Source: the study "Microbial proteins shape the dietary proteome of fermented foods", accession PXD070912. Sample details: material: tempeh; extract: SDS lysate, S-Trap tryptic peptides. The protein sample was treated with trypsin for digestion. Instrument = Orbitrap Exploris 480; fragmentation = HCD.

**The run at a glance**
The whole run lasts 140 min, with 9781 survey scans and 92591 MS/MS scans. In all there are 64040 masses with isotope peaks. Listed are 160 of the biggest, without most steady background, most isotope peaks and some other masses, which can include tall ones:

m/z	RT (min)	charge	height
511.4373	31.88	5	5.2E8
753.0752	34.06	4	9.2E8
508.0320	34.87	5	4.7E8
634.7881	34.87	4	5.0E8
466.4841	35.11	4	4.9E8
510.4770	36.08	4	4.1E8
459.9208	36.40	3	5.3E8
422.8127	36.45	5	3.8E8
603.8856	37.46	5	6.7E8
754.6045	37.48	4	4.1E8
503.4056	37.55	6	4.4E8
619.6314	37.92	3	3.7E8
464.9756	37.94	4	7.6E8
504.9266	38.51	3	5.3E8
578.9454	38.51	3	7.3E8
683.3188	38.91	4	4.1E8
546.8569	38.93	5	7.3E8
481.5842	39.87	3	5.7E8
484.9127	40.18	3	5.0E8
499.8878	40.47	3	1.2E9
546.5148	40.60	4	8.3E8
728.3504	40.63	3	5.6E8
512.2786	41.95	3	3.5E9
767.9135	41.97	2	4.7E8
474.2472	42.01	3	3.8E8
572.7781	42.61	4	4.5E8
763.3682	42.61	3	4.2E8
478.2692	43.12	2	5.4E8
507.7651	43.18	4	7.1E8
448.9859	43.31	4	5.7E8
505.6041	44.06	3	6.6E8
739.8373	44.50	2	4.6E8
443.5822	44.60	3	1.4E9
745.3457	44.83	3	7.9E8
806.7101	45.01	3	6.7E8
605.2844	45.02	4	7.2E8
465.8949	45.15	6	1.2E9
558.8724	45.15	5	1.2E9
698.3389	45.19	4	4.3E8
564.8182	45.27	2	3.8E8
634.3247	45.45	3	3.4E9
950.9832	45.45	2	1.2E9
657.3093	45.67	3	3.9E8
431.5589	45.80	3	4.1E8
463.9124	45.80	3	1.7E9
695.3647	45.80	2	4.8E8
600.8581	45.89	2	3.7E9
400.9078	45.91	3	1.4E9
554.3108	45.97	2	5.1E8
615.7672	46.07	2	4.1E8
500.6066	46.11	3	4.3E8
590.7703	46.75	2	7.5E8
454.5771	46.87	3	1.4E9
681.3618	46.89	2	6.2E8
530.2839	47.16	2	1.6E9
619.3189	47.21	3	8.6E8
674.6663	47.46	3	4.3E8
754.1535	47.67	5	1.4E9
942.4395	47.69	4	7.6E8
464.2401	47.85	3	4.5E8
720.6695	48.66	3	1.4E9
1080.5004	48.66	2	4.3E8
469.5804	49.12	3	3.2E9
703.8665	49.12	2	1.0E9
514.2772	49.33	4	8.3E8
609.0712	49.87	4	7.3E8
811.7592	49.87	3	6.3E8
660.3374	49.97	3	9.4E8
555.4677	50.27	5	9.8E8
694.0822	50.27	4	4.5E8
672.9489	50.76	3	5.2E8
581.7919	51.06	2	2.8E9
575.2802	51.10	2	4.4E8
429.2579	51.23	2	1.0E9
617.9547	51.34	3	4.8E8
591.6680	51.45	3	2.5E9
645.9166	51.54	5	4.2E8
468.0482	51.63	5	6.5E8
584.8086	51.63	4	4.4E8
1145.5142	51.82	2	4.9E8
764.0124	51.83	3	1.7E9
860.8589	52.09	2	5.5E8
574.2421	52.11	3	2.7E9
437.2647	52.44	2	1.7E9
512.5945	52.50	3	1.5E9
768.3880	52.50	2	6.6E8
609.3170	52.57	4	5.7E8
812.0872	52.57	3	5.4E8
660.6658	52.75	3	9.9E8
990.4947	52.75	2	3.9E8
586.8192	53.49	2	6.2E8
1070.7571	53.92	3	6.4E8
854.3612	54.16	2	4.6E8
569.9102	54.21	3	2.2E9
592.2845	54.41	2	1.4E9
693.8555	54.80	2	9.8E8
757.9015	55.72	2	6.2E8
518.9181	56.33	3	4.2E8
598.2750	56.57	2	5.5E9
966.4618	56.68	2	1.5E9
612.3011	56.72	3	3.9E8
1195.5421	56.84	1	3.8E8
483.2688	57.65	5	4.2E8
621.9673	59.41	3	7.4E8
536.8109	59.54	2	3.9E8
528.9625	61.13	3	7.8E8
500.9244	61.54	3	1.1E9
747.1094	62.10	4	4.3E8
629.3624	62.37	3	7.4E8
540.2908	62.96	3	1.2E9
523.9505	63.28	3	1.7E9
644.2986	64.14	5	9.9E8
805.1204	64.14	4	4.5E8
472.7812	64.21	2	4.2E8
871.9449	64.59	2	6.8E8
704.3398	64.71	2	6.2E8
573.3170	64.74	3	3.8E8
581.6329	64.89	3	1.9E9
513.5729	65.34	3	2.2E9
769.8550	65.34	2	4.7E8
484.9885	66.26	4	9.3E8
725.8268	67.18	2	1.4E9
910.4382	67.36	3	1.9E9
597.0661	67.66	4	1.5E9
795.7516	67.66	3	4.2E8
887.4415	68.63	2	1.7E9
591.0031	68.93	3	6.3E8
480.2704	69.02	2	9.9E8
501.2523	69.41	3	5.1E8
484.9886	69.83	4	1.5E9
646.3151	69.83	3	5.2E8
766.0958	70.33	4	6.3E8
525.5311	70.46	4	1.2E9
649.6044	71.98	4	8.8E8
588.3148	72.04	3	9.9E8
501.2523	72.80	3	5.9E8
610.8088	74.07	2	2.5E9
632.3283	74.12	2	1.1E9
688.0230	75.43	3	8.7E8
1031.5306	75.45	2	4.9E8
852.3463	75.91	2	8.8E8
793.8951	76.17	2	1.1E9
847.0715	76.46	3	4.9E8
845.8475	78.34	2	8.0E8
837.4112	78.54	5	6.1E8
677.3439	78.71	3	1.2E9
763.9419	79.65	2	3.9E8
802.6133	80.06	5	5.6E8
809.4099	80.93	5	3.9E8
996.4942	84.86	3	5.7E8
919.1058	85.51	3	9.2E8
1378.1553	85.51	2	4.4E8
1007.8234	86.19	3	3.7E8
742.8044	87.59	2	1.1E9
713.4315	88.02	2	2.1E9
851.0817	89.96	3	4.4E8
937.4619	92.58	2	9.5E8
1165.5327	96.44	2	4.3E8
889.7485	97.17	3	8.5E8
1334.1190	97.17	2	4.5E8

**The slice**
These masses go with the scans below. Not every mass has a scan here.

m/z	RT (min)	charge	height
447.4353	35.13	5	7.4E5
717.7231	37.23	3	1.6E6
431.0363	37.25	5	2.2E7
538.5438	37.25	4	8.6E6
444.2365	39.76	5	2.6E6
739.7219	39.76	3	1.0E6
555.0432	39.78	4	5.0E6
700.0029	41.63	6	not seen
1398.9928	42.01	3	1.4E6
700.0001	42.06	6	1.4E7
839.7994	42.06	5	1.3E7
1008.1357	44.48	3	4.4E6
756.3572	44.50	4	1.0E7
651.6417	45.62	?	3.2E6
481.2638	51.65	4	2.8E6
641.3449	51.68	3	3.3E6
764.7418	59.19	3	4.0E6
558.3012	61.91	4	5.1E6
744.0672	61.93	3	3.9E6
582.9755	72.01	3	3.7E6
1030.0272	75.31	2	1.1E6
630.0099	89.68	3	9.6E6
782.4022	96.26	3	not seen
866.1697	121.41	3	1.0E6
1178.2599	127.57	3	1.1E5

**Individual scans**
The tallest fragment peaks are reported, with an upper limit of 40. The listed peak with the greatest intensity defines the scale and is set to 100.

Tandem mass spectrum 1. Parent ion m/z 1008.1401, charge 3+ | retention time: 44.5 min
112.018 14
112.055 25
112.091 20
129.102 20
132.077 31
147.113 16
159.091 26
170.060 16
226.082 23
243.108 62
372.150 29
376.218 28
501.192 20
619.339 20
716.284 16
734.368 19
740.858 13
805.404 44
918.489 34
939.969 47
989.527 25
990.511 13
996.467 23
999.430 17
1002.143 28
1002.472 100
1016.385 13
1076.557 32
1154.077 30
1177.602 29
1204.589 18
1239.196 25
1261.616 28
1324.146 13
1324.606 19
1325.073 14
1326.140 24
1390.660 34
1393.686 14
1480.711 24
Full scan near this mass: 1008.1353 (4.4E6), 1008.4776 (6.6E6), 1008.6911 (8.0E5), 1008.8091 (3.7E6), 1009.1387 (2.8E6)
Annotation: y1-18 (129.10) | y1 (147.11) | b2-17 (226.08) | b2 (243.11) | b3 (372.15) | y4 (376.22) | b4 (501.19) | y6 (619.34) | b6 (716.28) | y7 (734.37) | y15^2+ (740.86) | y8 (805.40) | y9 (918.49) | y19^2+ (939.97) | y10 (989.53) | precursor-18^3+ (1002.14) | precursor-17^3+ (1002.47) | b9 (1016.39) | y11 (1076.56) | y23^2+ (1154.08) | y12 (1177.60) | y24^2+ (1204.59) | y25^2+ (1261.62) | y26^2+ (1326.14) | y27^2+ (1390.66) | y14 (1393.69) | y15 (1480.71)
Assignment: NQEENTGNEKPSTISSETSALADKDASAK [99%]

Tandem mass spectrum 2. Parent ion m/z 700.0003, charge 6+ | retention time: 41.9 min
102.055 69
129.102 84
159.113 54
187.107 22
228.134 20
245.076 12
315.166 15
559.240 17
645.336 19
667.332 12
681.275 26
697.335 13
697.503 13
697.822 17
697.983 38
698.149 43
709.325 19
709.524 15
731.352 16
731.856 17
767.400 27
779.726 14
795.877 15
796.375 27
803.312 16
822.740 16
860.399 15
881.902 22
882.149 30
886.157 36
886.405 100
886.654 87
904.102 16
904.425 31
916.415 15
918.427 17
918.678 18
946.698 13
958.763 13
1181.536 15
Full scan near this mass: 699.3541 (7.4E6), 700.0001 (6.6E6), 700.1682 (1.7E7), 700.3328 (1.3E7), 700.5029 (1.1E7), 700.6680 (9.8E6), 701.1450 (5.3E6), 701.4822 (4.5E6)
Annotation: immonium E (102.06) | y1-18 (129.10) | y3-17^2+ (187.11) | b3 (228.13) | b4 (315.17) | y12^2+ (731.35) | y12^2+ 13C (731.86) | y13^2+ (795.88) | y13^2+ 13C (796.38) | y14^2+ (860.40)
Assignment: GGLSVIKPPTDEQQQRPQEEEEEEEDEKPQC[Carbamidomethyl]KGKDK [60%] or something unlisted [40%]

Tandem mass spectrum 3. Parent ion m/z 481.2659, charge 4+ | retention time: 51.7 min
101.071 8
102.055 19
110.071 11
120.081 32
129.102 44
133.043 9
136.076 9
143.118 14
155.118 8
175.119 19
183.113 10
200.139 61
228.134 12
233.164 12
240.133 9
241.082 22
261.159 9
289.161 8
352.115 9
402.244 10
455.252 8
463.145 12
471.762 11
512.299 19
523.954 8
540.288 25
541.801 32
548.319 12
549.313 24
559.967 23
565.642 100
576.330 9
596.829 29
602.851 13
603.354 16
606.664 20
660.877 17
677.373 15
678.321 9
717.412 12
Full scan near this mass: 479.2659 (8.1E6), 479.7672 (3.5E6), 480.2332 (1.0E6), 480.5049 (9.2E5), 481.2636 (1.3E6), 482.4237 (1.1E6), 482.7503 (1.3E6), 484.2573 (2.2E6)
Annotation: immonium E (102.06) | immonium H (110.07) | immonium C(cam) (133.04) | y1 (175.12) | a2 (200.14) | b2 (228.13) | y8^2+ (471.76) | y13^3+ (512.30) | y9^2+ (540.29) | y14^3+ (565.64) | y10^2+ (596.83) | y11^2+ (660.88)
Assignment: NIC[Carbamidomethyl]TLKLHENIARPSR [99%]

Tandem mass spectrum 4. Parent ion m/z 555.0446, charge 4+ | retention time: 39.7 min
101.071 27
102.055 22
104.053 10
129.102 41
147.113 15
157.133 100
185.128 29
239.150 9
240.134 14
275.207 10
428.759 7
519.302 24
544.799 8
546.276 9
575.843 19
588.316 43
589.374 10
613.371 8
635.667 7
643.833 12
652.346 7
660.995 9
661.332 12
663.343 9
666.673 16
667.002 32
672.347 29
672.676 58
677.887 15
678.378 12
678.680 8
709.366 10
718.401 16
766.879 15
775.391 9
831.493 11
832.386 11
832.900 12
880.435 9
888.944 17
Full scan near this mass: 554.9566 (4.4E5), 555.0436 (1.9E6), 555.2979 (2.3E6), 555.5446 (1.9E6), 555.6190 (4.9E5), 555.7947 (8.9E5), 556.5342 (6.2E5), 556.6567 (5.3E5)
Annotation: immonium Q (101.07) | immonium E (102.06) | immonium M (104.05) | y1-18 (129.10) | y1 (147.11) | a2 (157.13) | b2 (185.13) | y2 (275.21) | y9^2+ (544.80) | y10^2+ (588.32) | y16^3+ (635.67) | y11-17^2+ (643.83) | y11^2+ (652.35) | y12^2+ (709.37) | y6 (718.40) | y13^2+ (766.88) | y7 (831.49) | y15-17^2+ (880.44) | y15^2+ (888.94)
Assignment: ALQKIMDNQSEQLEGKEKK [99%]

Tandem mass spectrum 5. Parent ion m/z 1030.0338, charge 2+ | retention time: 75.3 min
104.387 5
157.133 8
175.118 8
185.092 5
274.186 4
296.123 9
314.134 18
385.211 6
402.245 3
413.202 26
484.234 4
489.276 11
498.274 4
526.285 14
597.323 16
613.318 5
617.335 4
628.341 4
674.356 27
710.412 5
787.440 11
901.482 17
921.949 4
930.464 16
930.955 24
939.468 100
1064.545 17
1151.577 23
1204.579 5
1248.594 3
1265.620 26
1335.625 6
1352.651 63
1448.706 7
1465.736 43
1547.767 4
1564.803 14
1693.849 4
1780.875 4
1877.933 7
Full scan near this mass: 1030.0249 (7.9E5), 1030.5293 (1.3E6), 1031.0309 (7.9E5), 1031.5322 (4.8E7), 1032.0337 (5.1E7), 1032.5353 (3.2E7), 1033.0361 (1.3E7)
Annotation: y1 (175.12) | y6 (628.34) | y13 (1448.71) | y14 (1547.77)
Assignment: AVGGQVVEQYVEATPVEAGR [50%] or something unlisted [50%]

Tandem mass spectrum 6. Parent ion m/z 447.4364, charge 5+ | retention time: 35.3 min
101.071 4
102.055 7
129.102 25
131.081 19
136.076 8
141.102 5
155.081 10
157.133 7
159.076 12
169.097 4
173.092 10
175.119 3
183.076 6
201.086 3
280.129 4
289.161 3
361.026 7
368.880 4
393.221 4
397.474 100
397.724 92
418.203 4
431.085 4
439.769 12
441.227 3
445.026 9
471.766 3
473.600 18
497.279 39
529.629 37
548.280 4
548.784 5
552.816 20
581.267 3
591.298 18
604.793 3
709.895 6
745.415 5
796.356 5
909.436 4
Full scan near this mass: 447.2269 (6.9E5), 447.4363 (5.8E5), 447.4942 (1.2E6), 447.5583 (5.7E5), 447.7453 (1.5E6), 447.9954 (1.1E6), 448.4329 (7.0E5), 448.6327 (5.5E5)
Annotation: immonium Q (101.07) | immonium E (102.06) | y1-18 (129.10) | a2 (157.13) | y8-17^2+ (471.77)
Assignment: ALQKIM[Oxidation]DNQSEQLEGKEKK [60%] or something unlisted [40%]

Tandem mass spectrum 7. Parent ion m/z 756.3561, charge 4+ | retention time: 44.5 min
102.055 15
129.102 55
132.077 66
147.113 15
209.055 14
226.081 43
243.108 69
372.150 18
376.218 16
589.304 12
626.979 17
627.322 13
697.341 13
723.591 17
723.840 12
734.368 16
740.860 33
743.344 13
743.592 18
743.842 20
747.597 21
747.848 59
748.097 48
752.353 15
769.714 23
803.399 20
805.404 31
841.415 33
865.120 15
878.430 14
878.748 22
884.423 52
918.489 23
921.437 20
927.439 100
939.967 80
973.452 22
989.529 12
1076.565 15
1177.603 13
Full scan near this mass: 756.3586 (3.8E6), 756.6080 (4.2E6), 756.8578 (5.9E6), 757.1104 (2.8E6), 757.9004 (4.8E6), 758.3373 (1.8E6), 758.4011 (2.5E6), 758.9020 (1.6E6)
Same neutral mass as scan 1, at another charge and at about the same time. The peaks in common include scan 1's y7, y8, y9, y10, y11, y12, y15^2+ and y19^2+.
Annotation: immonium E (102.06) | y1-18 (129.10) | y1 (147.11) | b2-17 (226.08) | b2 (243.11) | b3 (372.15) | y4 (376.22) | y12^2+ (589.30) | y19^3+ (626.98) | y14^2+ (697.34) | y7 (734.37) | y15^2+ (740.86) | y23^3+ (769.71) | y24^3+ (803.40) | y8 (805.40) | y25^3+ (841.42) | y26^3+ (884.42) | y9 (918.49) | y27^3+ (927.44) | y19^2+ (939.97) | y10 (989.53) | y11 (1076.57) | y12 (1177.60)
Assignment: NQEENTGNEKPSTISSETSALADKDASAK [99%]

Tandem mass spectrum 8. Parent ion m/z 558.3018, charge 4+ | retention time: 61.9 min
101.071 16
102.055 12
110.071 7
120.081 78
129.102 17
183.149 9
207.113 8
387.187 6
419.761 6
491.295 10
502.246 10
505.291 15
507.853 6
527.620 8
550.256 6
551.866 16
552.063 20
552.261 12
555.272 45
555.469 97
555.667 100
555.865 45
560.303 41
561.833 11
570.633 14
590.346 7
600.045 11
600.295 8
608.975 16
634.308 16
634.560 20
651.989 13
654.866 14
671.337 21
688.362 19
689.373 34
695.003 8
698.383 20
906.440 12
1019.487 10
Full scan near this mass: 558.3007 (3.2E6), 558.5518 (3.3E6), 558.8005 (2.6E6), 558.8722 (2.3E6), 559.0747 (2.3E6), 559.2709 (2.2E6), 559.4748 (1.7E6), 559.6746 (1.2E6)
Annotation: immonium Q (101.07) | immonium E (102.06) | immonium F (120.08) | y1-18 (129.10) | y3-17 (387.19) | b9^2+ (505.29) | y5 (560.30) | b10^2+ (561.83) | b11^2+ (590.35) | b12^2+ (654.87) | y6-17 (671.34) | y6 (688.36) | b13-18^2+ (689.37) | b13^2+ (698.38)
Assignment: REQKPLGSIIGESFQGVQEK [90%]

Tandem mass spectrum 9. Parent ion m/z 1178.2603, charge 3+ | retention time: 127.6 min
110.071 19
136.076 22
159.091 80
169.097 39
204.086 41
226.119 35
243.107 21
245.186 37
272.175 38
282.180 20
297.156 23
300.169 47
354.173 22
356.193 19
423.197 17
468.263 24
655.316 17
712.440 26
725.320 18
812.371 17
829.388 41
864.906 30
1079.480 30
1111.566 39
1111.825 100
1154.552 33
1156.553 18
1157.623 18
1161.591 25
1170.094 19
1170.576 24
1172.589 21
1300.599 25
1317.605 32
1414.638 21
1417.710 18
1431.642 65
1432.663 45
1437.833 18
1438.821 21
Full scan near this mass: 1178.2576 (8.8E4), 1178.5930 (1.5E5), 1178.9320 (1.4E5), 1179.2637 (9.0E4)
Annotation: immonium Y (136.08) | immonium W (159.09) | b2 (243.11) | y2 (245.19) | internal-PAL (282.18) | internal-PQA (297.16) | b3 (356.19) | internal-PALW (468.26) | b6 (655.32) | y6 (712.44) | b7-17 (725.32) | b8 (829.39) | b11 (1154.55) | precursor-17^3+ (1172.59) | b12 (1317.61) | b13 (1431.64)
Assignment: QNIGQNSSPDIYNPQAGSITTATSLDFPALWLL [90%]

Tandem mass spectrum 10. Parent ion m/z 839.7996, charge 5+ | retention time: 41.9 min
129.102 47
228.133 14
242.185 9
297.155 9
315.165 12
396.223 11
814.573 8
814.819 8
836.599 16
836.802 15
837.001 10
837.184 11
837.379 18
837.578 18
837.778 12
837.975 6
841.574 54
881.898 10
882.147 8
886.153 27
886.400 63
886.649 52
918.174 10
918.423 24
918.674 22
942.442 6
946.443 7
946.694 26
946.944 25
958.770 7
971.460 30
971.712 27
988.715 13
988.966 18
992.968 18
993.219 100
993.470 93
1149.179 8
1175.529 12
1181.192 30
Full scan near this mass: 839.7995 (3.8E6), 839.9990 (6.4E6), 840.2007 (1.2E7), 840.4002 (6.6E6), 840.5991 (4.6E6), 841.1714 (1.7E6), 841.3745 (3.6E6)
Annotation: y1-18 (129.10) | b3 (228.13) | b4-18 (297.16) | b4 (315.17) | b5-18 (396.22) | b26^3+ (993.47)
Assignment: GGLSVIKPPTDEQQQRPQEEEEEEEDEKPQC[Carbamidomethyl]KGKDK [60%] or something unlisted [40%]

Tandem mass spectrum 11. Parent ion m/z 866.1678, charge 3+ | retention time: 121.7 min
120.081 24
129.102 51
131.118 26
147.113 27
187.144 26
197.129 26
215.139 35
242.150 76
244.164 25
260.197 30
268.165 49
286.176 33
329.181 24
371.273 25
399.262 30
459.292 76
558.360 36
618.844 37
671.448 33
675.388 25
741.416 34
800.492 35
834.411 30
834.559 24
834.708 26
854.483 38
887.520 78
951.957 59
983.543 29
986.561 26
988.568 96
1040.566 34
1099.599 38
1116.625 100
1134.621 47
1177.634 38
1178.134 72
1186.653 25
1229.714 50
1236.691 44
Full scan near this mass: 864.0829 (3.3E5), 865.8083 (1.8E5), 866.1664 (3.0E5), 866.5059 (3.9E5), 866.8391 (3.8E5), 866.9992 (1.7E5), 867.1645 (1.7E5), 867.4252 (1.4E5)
Annotation: none made
Assignment: no peptide assigned

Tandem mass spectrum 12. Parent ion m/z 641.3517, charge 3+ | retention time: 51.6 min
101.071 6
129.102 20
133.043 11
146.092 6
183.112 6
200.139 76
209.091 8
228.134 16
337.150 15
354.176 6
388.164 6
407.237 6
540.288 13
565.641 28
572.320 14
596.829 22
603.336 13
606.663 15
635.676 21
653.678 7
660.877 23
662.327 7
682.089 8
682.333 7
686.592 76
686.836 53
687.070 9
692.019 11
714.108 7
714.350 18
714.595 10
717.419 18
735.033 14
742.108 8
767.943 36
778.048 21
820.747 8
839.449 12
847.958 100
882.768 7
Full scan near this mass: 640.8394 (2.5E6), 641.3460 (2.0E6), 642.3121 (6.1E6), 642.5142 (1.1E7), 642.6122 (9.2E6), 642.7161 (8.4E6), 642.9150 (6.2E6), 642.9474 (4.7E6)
The same neutral mass as scan 3, at another charge and at about the same time. Shared peaks include scan 3's b2, y9^2+, y10^2+, y11^2+ and y14^3+.
Annotation: immonium C(cam) (133.04) | a2 (200.14) | b2 (228.13) | b3 (388.16) | y7^2+ (407.24) | y9^2+ (540.29) | y14^3+ (565.64) | y10^2+ (596.83) | y15^3+ (603.34) | precursor-17^3+ (635.68) | y11^2+ (660.88) | y12^2+ (717.42) | y13^2+ (767.94) | y14-17^2+ (839.45) | y14^2+ (847.96)
Assignment: NIC[Carbamidomethyl]TLKLHENIARPSR [90%]

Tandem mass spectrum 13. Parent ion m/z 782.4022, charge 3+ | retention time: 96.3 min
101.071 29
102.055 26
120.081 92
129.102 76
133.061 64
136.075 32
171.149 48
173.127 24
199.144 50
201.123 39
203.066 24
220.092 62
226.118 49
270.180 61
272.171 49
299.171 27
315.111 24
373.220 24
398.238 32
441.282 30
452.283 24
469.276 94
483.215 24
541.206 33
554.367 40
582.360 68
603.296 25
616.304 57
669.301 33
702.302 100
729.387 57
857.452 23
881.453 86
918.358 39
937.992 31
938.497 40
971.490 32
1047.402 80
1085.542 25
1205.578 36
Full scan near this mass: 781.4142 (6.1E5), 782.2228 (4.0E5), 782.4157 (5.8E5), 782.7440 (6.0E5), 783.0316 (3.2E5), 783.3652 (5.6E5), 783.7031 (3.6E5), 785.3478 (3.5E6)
Annotation: immonium Q (101.07) | immonium F (120.08) | y2 (272.17)
Assignment: HGTLRGPQFRGGC[Carbamidomethyl]VMHGPKPR [25%] or something unlisted [75%]

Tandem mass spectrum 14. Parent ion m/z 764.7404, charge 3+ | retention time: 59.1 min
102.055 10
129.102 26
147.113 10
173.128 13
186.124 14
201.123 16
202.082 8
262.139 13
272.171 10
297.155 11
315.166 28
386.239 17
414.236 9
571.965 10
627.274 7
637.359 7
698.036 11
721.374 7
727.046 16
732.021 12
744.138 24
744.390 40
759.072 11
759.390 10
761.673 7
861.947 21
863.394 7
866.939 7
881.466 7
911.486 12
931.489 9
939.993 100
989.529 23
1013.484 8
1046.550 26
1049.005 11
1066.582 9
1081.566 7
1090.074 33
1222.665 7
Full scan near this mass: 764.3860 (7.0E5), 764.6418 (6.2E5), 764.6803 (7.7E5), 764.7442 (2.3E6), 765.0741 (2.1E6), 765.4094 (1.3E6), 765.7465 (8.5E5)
Annotation: immonium E (102.06) | y1-18 (129.10) | y1 (147.11) | a2 (173.13) | internal-KG (186.12) | b2 (201.12) | internal-SN (202.08) | y2 (262.14) | b3-18 (297.16) | b3 (315.17) | a4 (386.24) | b4 (414.24) | y5 (637.36) | y19^3+ (698.04) | y20^3+ (727.05) | precursor-17^3+ (759.07) | y15^2+ (861.95) | y16^2+ (911.49) | y17-17^2+ (931.49) | y17^2+ (939.99) | y18^2+ (989.53) | y19^2+ (1046.55) | y9 (1066.58) | y20^2+ (1090.07) | y11 (1222.67)
Assignment: ISNVGVEQDKGVSVKDYLVDK [99%]

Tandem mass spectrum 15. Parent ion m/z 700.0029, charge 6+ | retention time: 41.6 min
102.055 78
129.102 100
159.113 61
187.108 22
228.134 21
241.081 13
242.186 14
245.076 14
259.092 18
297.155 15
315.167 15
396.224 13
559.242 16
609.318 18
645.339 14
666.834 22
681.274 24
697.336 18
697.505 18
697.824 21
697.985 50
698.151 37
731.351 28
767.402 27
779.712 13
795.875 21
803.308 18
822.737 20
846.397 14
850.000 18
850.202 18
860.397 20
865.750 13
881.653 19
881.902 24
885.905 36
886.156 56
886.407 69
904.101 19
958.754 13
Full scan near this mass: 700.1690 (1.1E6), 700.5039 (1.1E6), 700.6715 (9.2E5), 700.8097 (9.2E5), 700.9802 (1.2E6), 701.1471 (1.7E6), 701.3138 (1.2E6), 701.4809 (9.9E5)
Annotation: immonium E (102.06) | y1-18 (129.10) | y3-17^2+ (187.11) | b3 (228.13) | b4-18 (297.16) | b4 (315.17) | b5-18 (396.22) | y10^2+ (609.32) | y11^2+ (666.83) | y12^2+ (731.35) | y13^2+ (795.88) | y14^2+ (860.40)
Assignment: GGLSVIKPPTDEQQQRPQEEEEEEEDEKPQC[Carbamidomethyl]KGKDK [60%] or something unlisted [40%]

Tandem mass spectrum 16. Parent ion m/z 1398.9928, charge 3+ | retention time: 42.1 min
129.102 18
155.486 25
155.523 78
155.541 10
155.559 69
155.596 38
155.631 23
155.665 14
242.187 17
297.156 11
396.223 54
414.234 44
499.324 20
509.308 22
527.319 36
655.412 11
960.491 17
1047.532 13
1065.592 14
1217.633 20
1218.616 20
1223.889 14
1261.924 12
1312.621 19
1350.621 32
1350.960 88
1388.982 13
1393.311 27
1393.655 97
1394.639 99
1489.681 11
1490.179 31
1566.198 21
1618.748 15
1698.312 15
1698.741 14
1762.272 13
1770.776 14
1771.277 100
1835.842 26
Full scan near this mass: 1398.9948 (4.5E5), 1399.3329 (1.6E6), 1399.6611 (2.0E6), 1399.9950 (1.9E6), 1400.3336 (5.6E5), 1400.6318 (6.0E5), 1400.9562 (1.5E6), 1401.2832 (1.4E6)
Annotation: y1-18 (129.10) | b4-18 (297.16) | b5-18 (396.22) | b5 (414.23) | a6 (499.32) | b6-18 (509.31) | b6 (527.32) | b7 (655.41) | y8 (960.49) | b11 (1065.59) | y10 (1217.63) | precursor-17^3+ (1393.31) | precursor-17^3+ 13C (1393.66) | b26^2+ (1489.68) | b26^2+ 13C (1490.18) | y29-17^2+ (1762.27) | y29^2+ (1770.78)
Assignment: GGLSVIKPPTDEQQQRPQEEEEEEEDEKPQC[Carbamidomethyl]KGKDK [60%] or something unlisted [40%]

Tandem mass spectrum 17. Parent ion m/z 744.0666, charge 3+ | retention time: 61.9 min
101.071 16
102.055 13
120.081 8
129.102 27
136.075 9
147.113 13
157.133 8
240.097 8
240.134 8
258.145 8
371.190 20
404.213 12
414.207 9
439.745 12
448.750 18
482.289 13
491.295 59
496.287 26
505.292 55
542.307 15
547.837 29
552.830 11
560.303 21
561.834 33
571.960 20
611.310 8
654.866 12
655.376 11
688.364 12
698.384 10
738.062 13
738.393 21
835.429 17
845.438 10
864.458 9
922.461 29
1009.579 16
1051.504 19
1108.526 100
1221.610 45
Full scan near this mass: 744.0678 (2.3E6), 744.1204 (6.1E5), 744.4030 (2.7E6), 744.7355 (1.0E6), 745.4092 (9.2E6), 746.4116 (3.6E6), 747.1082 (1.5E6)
The same neutral mass as scan 8, at another charge and at about the same time. Shared peaks include that scan's b9^2+, b10^2+, b12^2+, b13^2+, y5 and y6.
Annotation: immonium Q (101.07) | immonium E (102.06) | immonium F (120.08) | y1-18 (129.10) | y1 (147.11) | y2-18 (258.15) | y3 (404.21) | b3 (414.21) | b8-18^2+ (439.75) | b8^2+ (448.75) | b9-18^2+ (496.29) | b9^2+ (505.29) | b4 (542.31) | b10-18^2+ (552.83) | y5 (560.30) | b10^2+ (561.83) | y11^2+ (611.31) | b12^2+ (654.87) | y6 (688.36) | b13^2+ (698.38) | precursor-18^3+ (738.06) | precursor-17^3+ (738.39) | y7 (835.43) | b16^2+ (864.46) | y8 (922.46) | b9 (1009.58) | y9 (1051.50) | y10 (1108.53) | y11 (1221.61)
Assignment: REQKPLGSIIGESFQGVQEK [99%]

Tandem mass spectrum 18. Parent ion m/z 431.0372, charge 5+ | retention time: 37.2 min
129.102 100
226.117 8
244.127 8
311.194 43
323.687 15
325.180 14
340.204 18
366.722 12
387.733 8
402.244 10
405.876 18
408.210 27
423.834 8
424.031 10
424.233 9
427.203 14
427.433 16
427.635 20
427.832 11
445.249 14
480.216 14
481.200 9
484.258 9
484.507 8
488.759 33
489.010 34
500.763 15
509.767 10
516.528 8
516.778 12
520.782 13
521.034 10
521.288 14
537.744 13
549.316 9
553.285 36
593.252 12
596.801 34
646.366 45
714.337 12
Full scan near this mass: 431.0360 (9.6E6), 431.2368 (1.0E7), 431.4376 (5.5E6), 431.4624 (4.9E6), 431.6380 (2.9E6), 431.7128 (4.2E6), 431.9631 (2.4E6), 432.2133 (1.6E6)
Annotation: y5^2+ (323.69) | y6^2+ (387.73) | y3 (402.24) | precursor-18^5+ (427.43) | precursor-17^5+ (427.64) | precursor-17^5+ 13C (427.83) | y7^2+ (445.25) | y8-18^2+ (500.76) | y8^2+ (509.77) | y4 (549.32) | y9^2+ (553.29) | y10^2+ (596.80) | y5 (646.37)
Assignment: AKSSSRKTISSEDKPFNLR [90%]

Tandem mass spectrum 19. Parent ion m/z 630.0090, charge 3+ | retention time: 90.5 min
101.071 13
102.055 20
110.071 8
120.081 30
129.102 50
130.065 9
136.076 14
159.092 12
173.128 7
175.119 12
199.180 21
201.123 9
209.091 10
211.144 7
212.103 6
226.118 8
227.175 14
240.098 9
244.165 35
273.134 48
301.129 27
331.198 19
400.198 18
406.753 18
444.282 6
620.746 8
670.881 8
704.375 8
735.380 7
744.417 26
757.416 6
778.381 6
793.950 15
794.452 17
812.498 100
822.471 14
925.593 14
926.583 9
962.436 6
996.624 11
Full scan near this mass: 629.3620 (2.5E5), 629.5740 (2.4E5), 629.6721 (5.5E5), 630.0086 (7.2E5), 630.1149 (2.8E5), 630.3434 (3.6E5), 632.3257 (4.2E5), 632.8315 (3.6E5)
Annotation: immonium Q (101.07) | immonium F (120.08) | immonium W (159.09) | y1 (175.12) | internal-LI-28 (199.18) | internal-LP (211.14) | internal-LI (227.18) | a2 (273.13) | b2 (301.13) | b3 (400.20) | y7^2+ (406.75) | y12^2+ (670.88) | y13^2+ (744.42) | y14^2+ (793.95) | y14^2+ 13C (794.45) | y7 (812.50) | y8 (925.59) | b8 (962.44) | y9 (996.62)
Assignment: NWVFTDQALPADLIKR with an M+1 precursor [90%]

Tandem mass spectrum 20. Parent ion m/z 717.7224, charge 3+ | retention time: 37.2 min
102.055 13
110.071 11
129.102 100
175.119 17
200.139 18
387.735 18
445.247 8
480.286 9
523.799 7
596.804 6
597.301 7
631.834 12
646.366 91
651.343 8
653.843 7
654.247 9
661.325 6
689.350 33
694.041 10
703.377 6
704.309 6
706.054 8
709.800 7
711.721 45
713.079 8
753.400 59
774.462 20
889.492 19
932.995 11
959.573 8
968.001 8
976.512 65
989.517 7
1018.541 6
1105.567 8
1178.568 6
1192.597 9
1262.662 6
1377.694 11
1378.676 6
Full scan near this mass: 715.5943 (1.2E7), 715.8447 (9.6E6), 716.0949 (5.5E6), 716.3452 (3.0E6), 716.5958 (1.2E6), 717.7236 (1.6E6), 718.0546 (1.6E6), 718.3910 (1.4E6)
The same neutral mass as scan 18, at another charge and at about the same time. The peaks in common include that scan's y5, y6^2+, y7^2+ and y10^2+.
Annotation: immonium E (102.06) | y1 (175.12) | b2 (200.14) | y6^2+ (387.74) | y7^2+ (445.25) | b9^2+ (480.29) | b10^2+ (523.80) | y10^2+ (596.80) | y10^2+ 13C (597.30) | b12^2+ (631.83) | y5 (646.37) | y17^3+ (651.34) | b13^2+ (689.35) | y18^3+ (694.04) | precursor-18^3+ (711.72) | b14^2+ (753.40) | y6 (774.46) | y7 (889.49) | y16^2+ (933.00) | b9 (959.57) | y17-17^2+ (968.00) | y17^2+ (976.51) | y8 (1018.54) | y9 (1105.57) | y10 (1192.60) | b12 (1262.66) | b13 (1377.69)
Assignment: AKSSSRKTISSEDKPFNLR [99%]

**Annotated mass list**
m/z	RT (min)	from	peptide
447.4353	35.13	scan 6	ALQKIM[Oxidation]DNQSEQLEGKEKK (uncertain)
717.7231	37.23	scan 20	AKSSSRKTISSEDKPFNLR
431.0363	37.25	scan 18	AKSSSRKTISSEDKPFNLR
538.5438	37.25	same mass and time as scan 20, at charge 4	AKSSSRKTISSEDKPFNLR
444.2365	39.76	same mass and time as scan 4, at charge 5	ALQKIMDNQSEQLEGKEKK
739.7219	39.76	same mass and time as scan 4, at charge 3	ALQKIMDNQSEQLEGKEKK
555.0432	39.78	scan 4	ALQKIMDNQSEQLEGKEKK
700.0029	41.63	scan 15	GGLSVIKPPTDEQQQRPQEEEEEEEDEKPQC[Carbamidomethyl]KGKDK (uncertain)
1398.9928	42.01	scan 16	GGLSVIKPPTDEQQQRPQEEEEEEEDEKPQC[Carbamidomethyl]KGKDK (uncertain)
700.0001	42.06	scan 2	GGLSVIKPPTDEQQQRPQEEEEEEEDEKPQC[Carbamidomethyl]KGKDK (uncertain)
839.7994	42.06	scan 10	GGLSVIKPPTDEQQQRPQEEEEEEEDEKPQC[Carbamidomethyl]KGKDK (uncertain)
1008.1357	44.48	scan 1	NQEENTGNEKPSTISSETSALADKDASAK
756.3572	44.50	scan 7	NQEENTGNEKPSTISSETSALADKDASAK
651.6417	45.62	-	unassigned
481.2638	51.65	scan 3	NIC[Carbamidomethyl]TLKLHENIARPSR
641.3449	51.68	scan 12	NIC[Carbamidomethyl]TLKLHENIARPSR
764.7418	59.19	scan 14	ISNVGVEQDKGVSVKDYLVDK
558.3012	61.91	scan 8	REQKPLGSIIGESFQGVQEK
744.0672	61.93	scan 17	REQKPLGSIIGESFQGVQEK
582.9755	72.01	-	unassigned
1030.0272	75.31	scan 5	AVGGQVVEQYVEATPVEAGR (only a guess)
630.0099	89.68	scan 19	NWVFTDQALPADLIKR with an M+1 precursor
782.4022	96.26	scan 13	HGTLRGPQFRGGC[Carbamidomethyl]VMHGPKPR (only a guess)
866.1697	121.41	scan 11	unassigned
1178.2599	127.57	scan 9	QNIGQNSSPDIYNPQAGSITTATSLDFPALWLL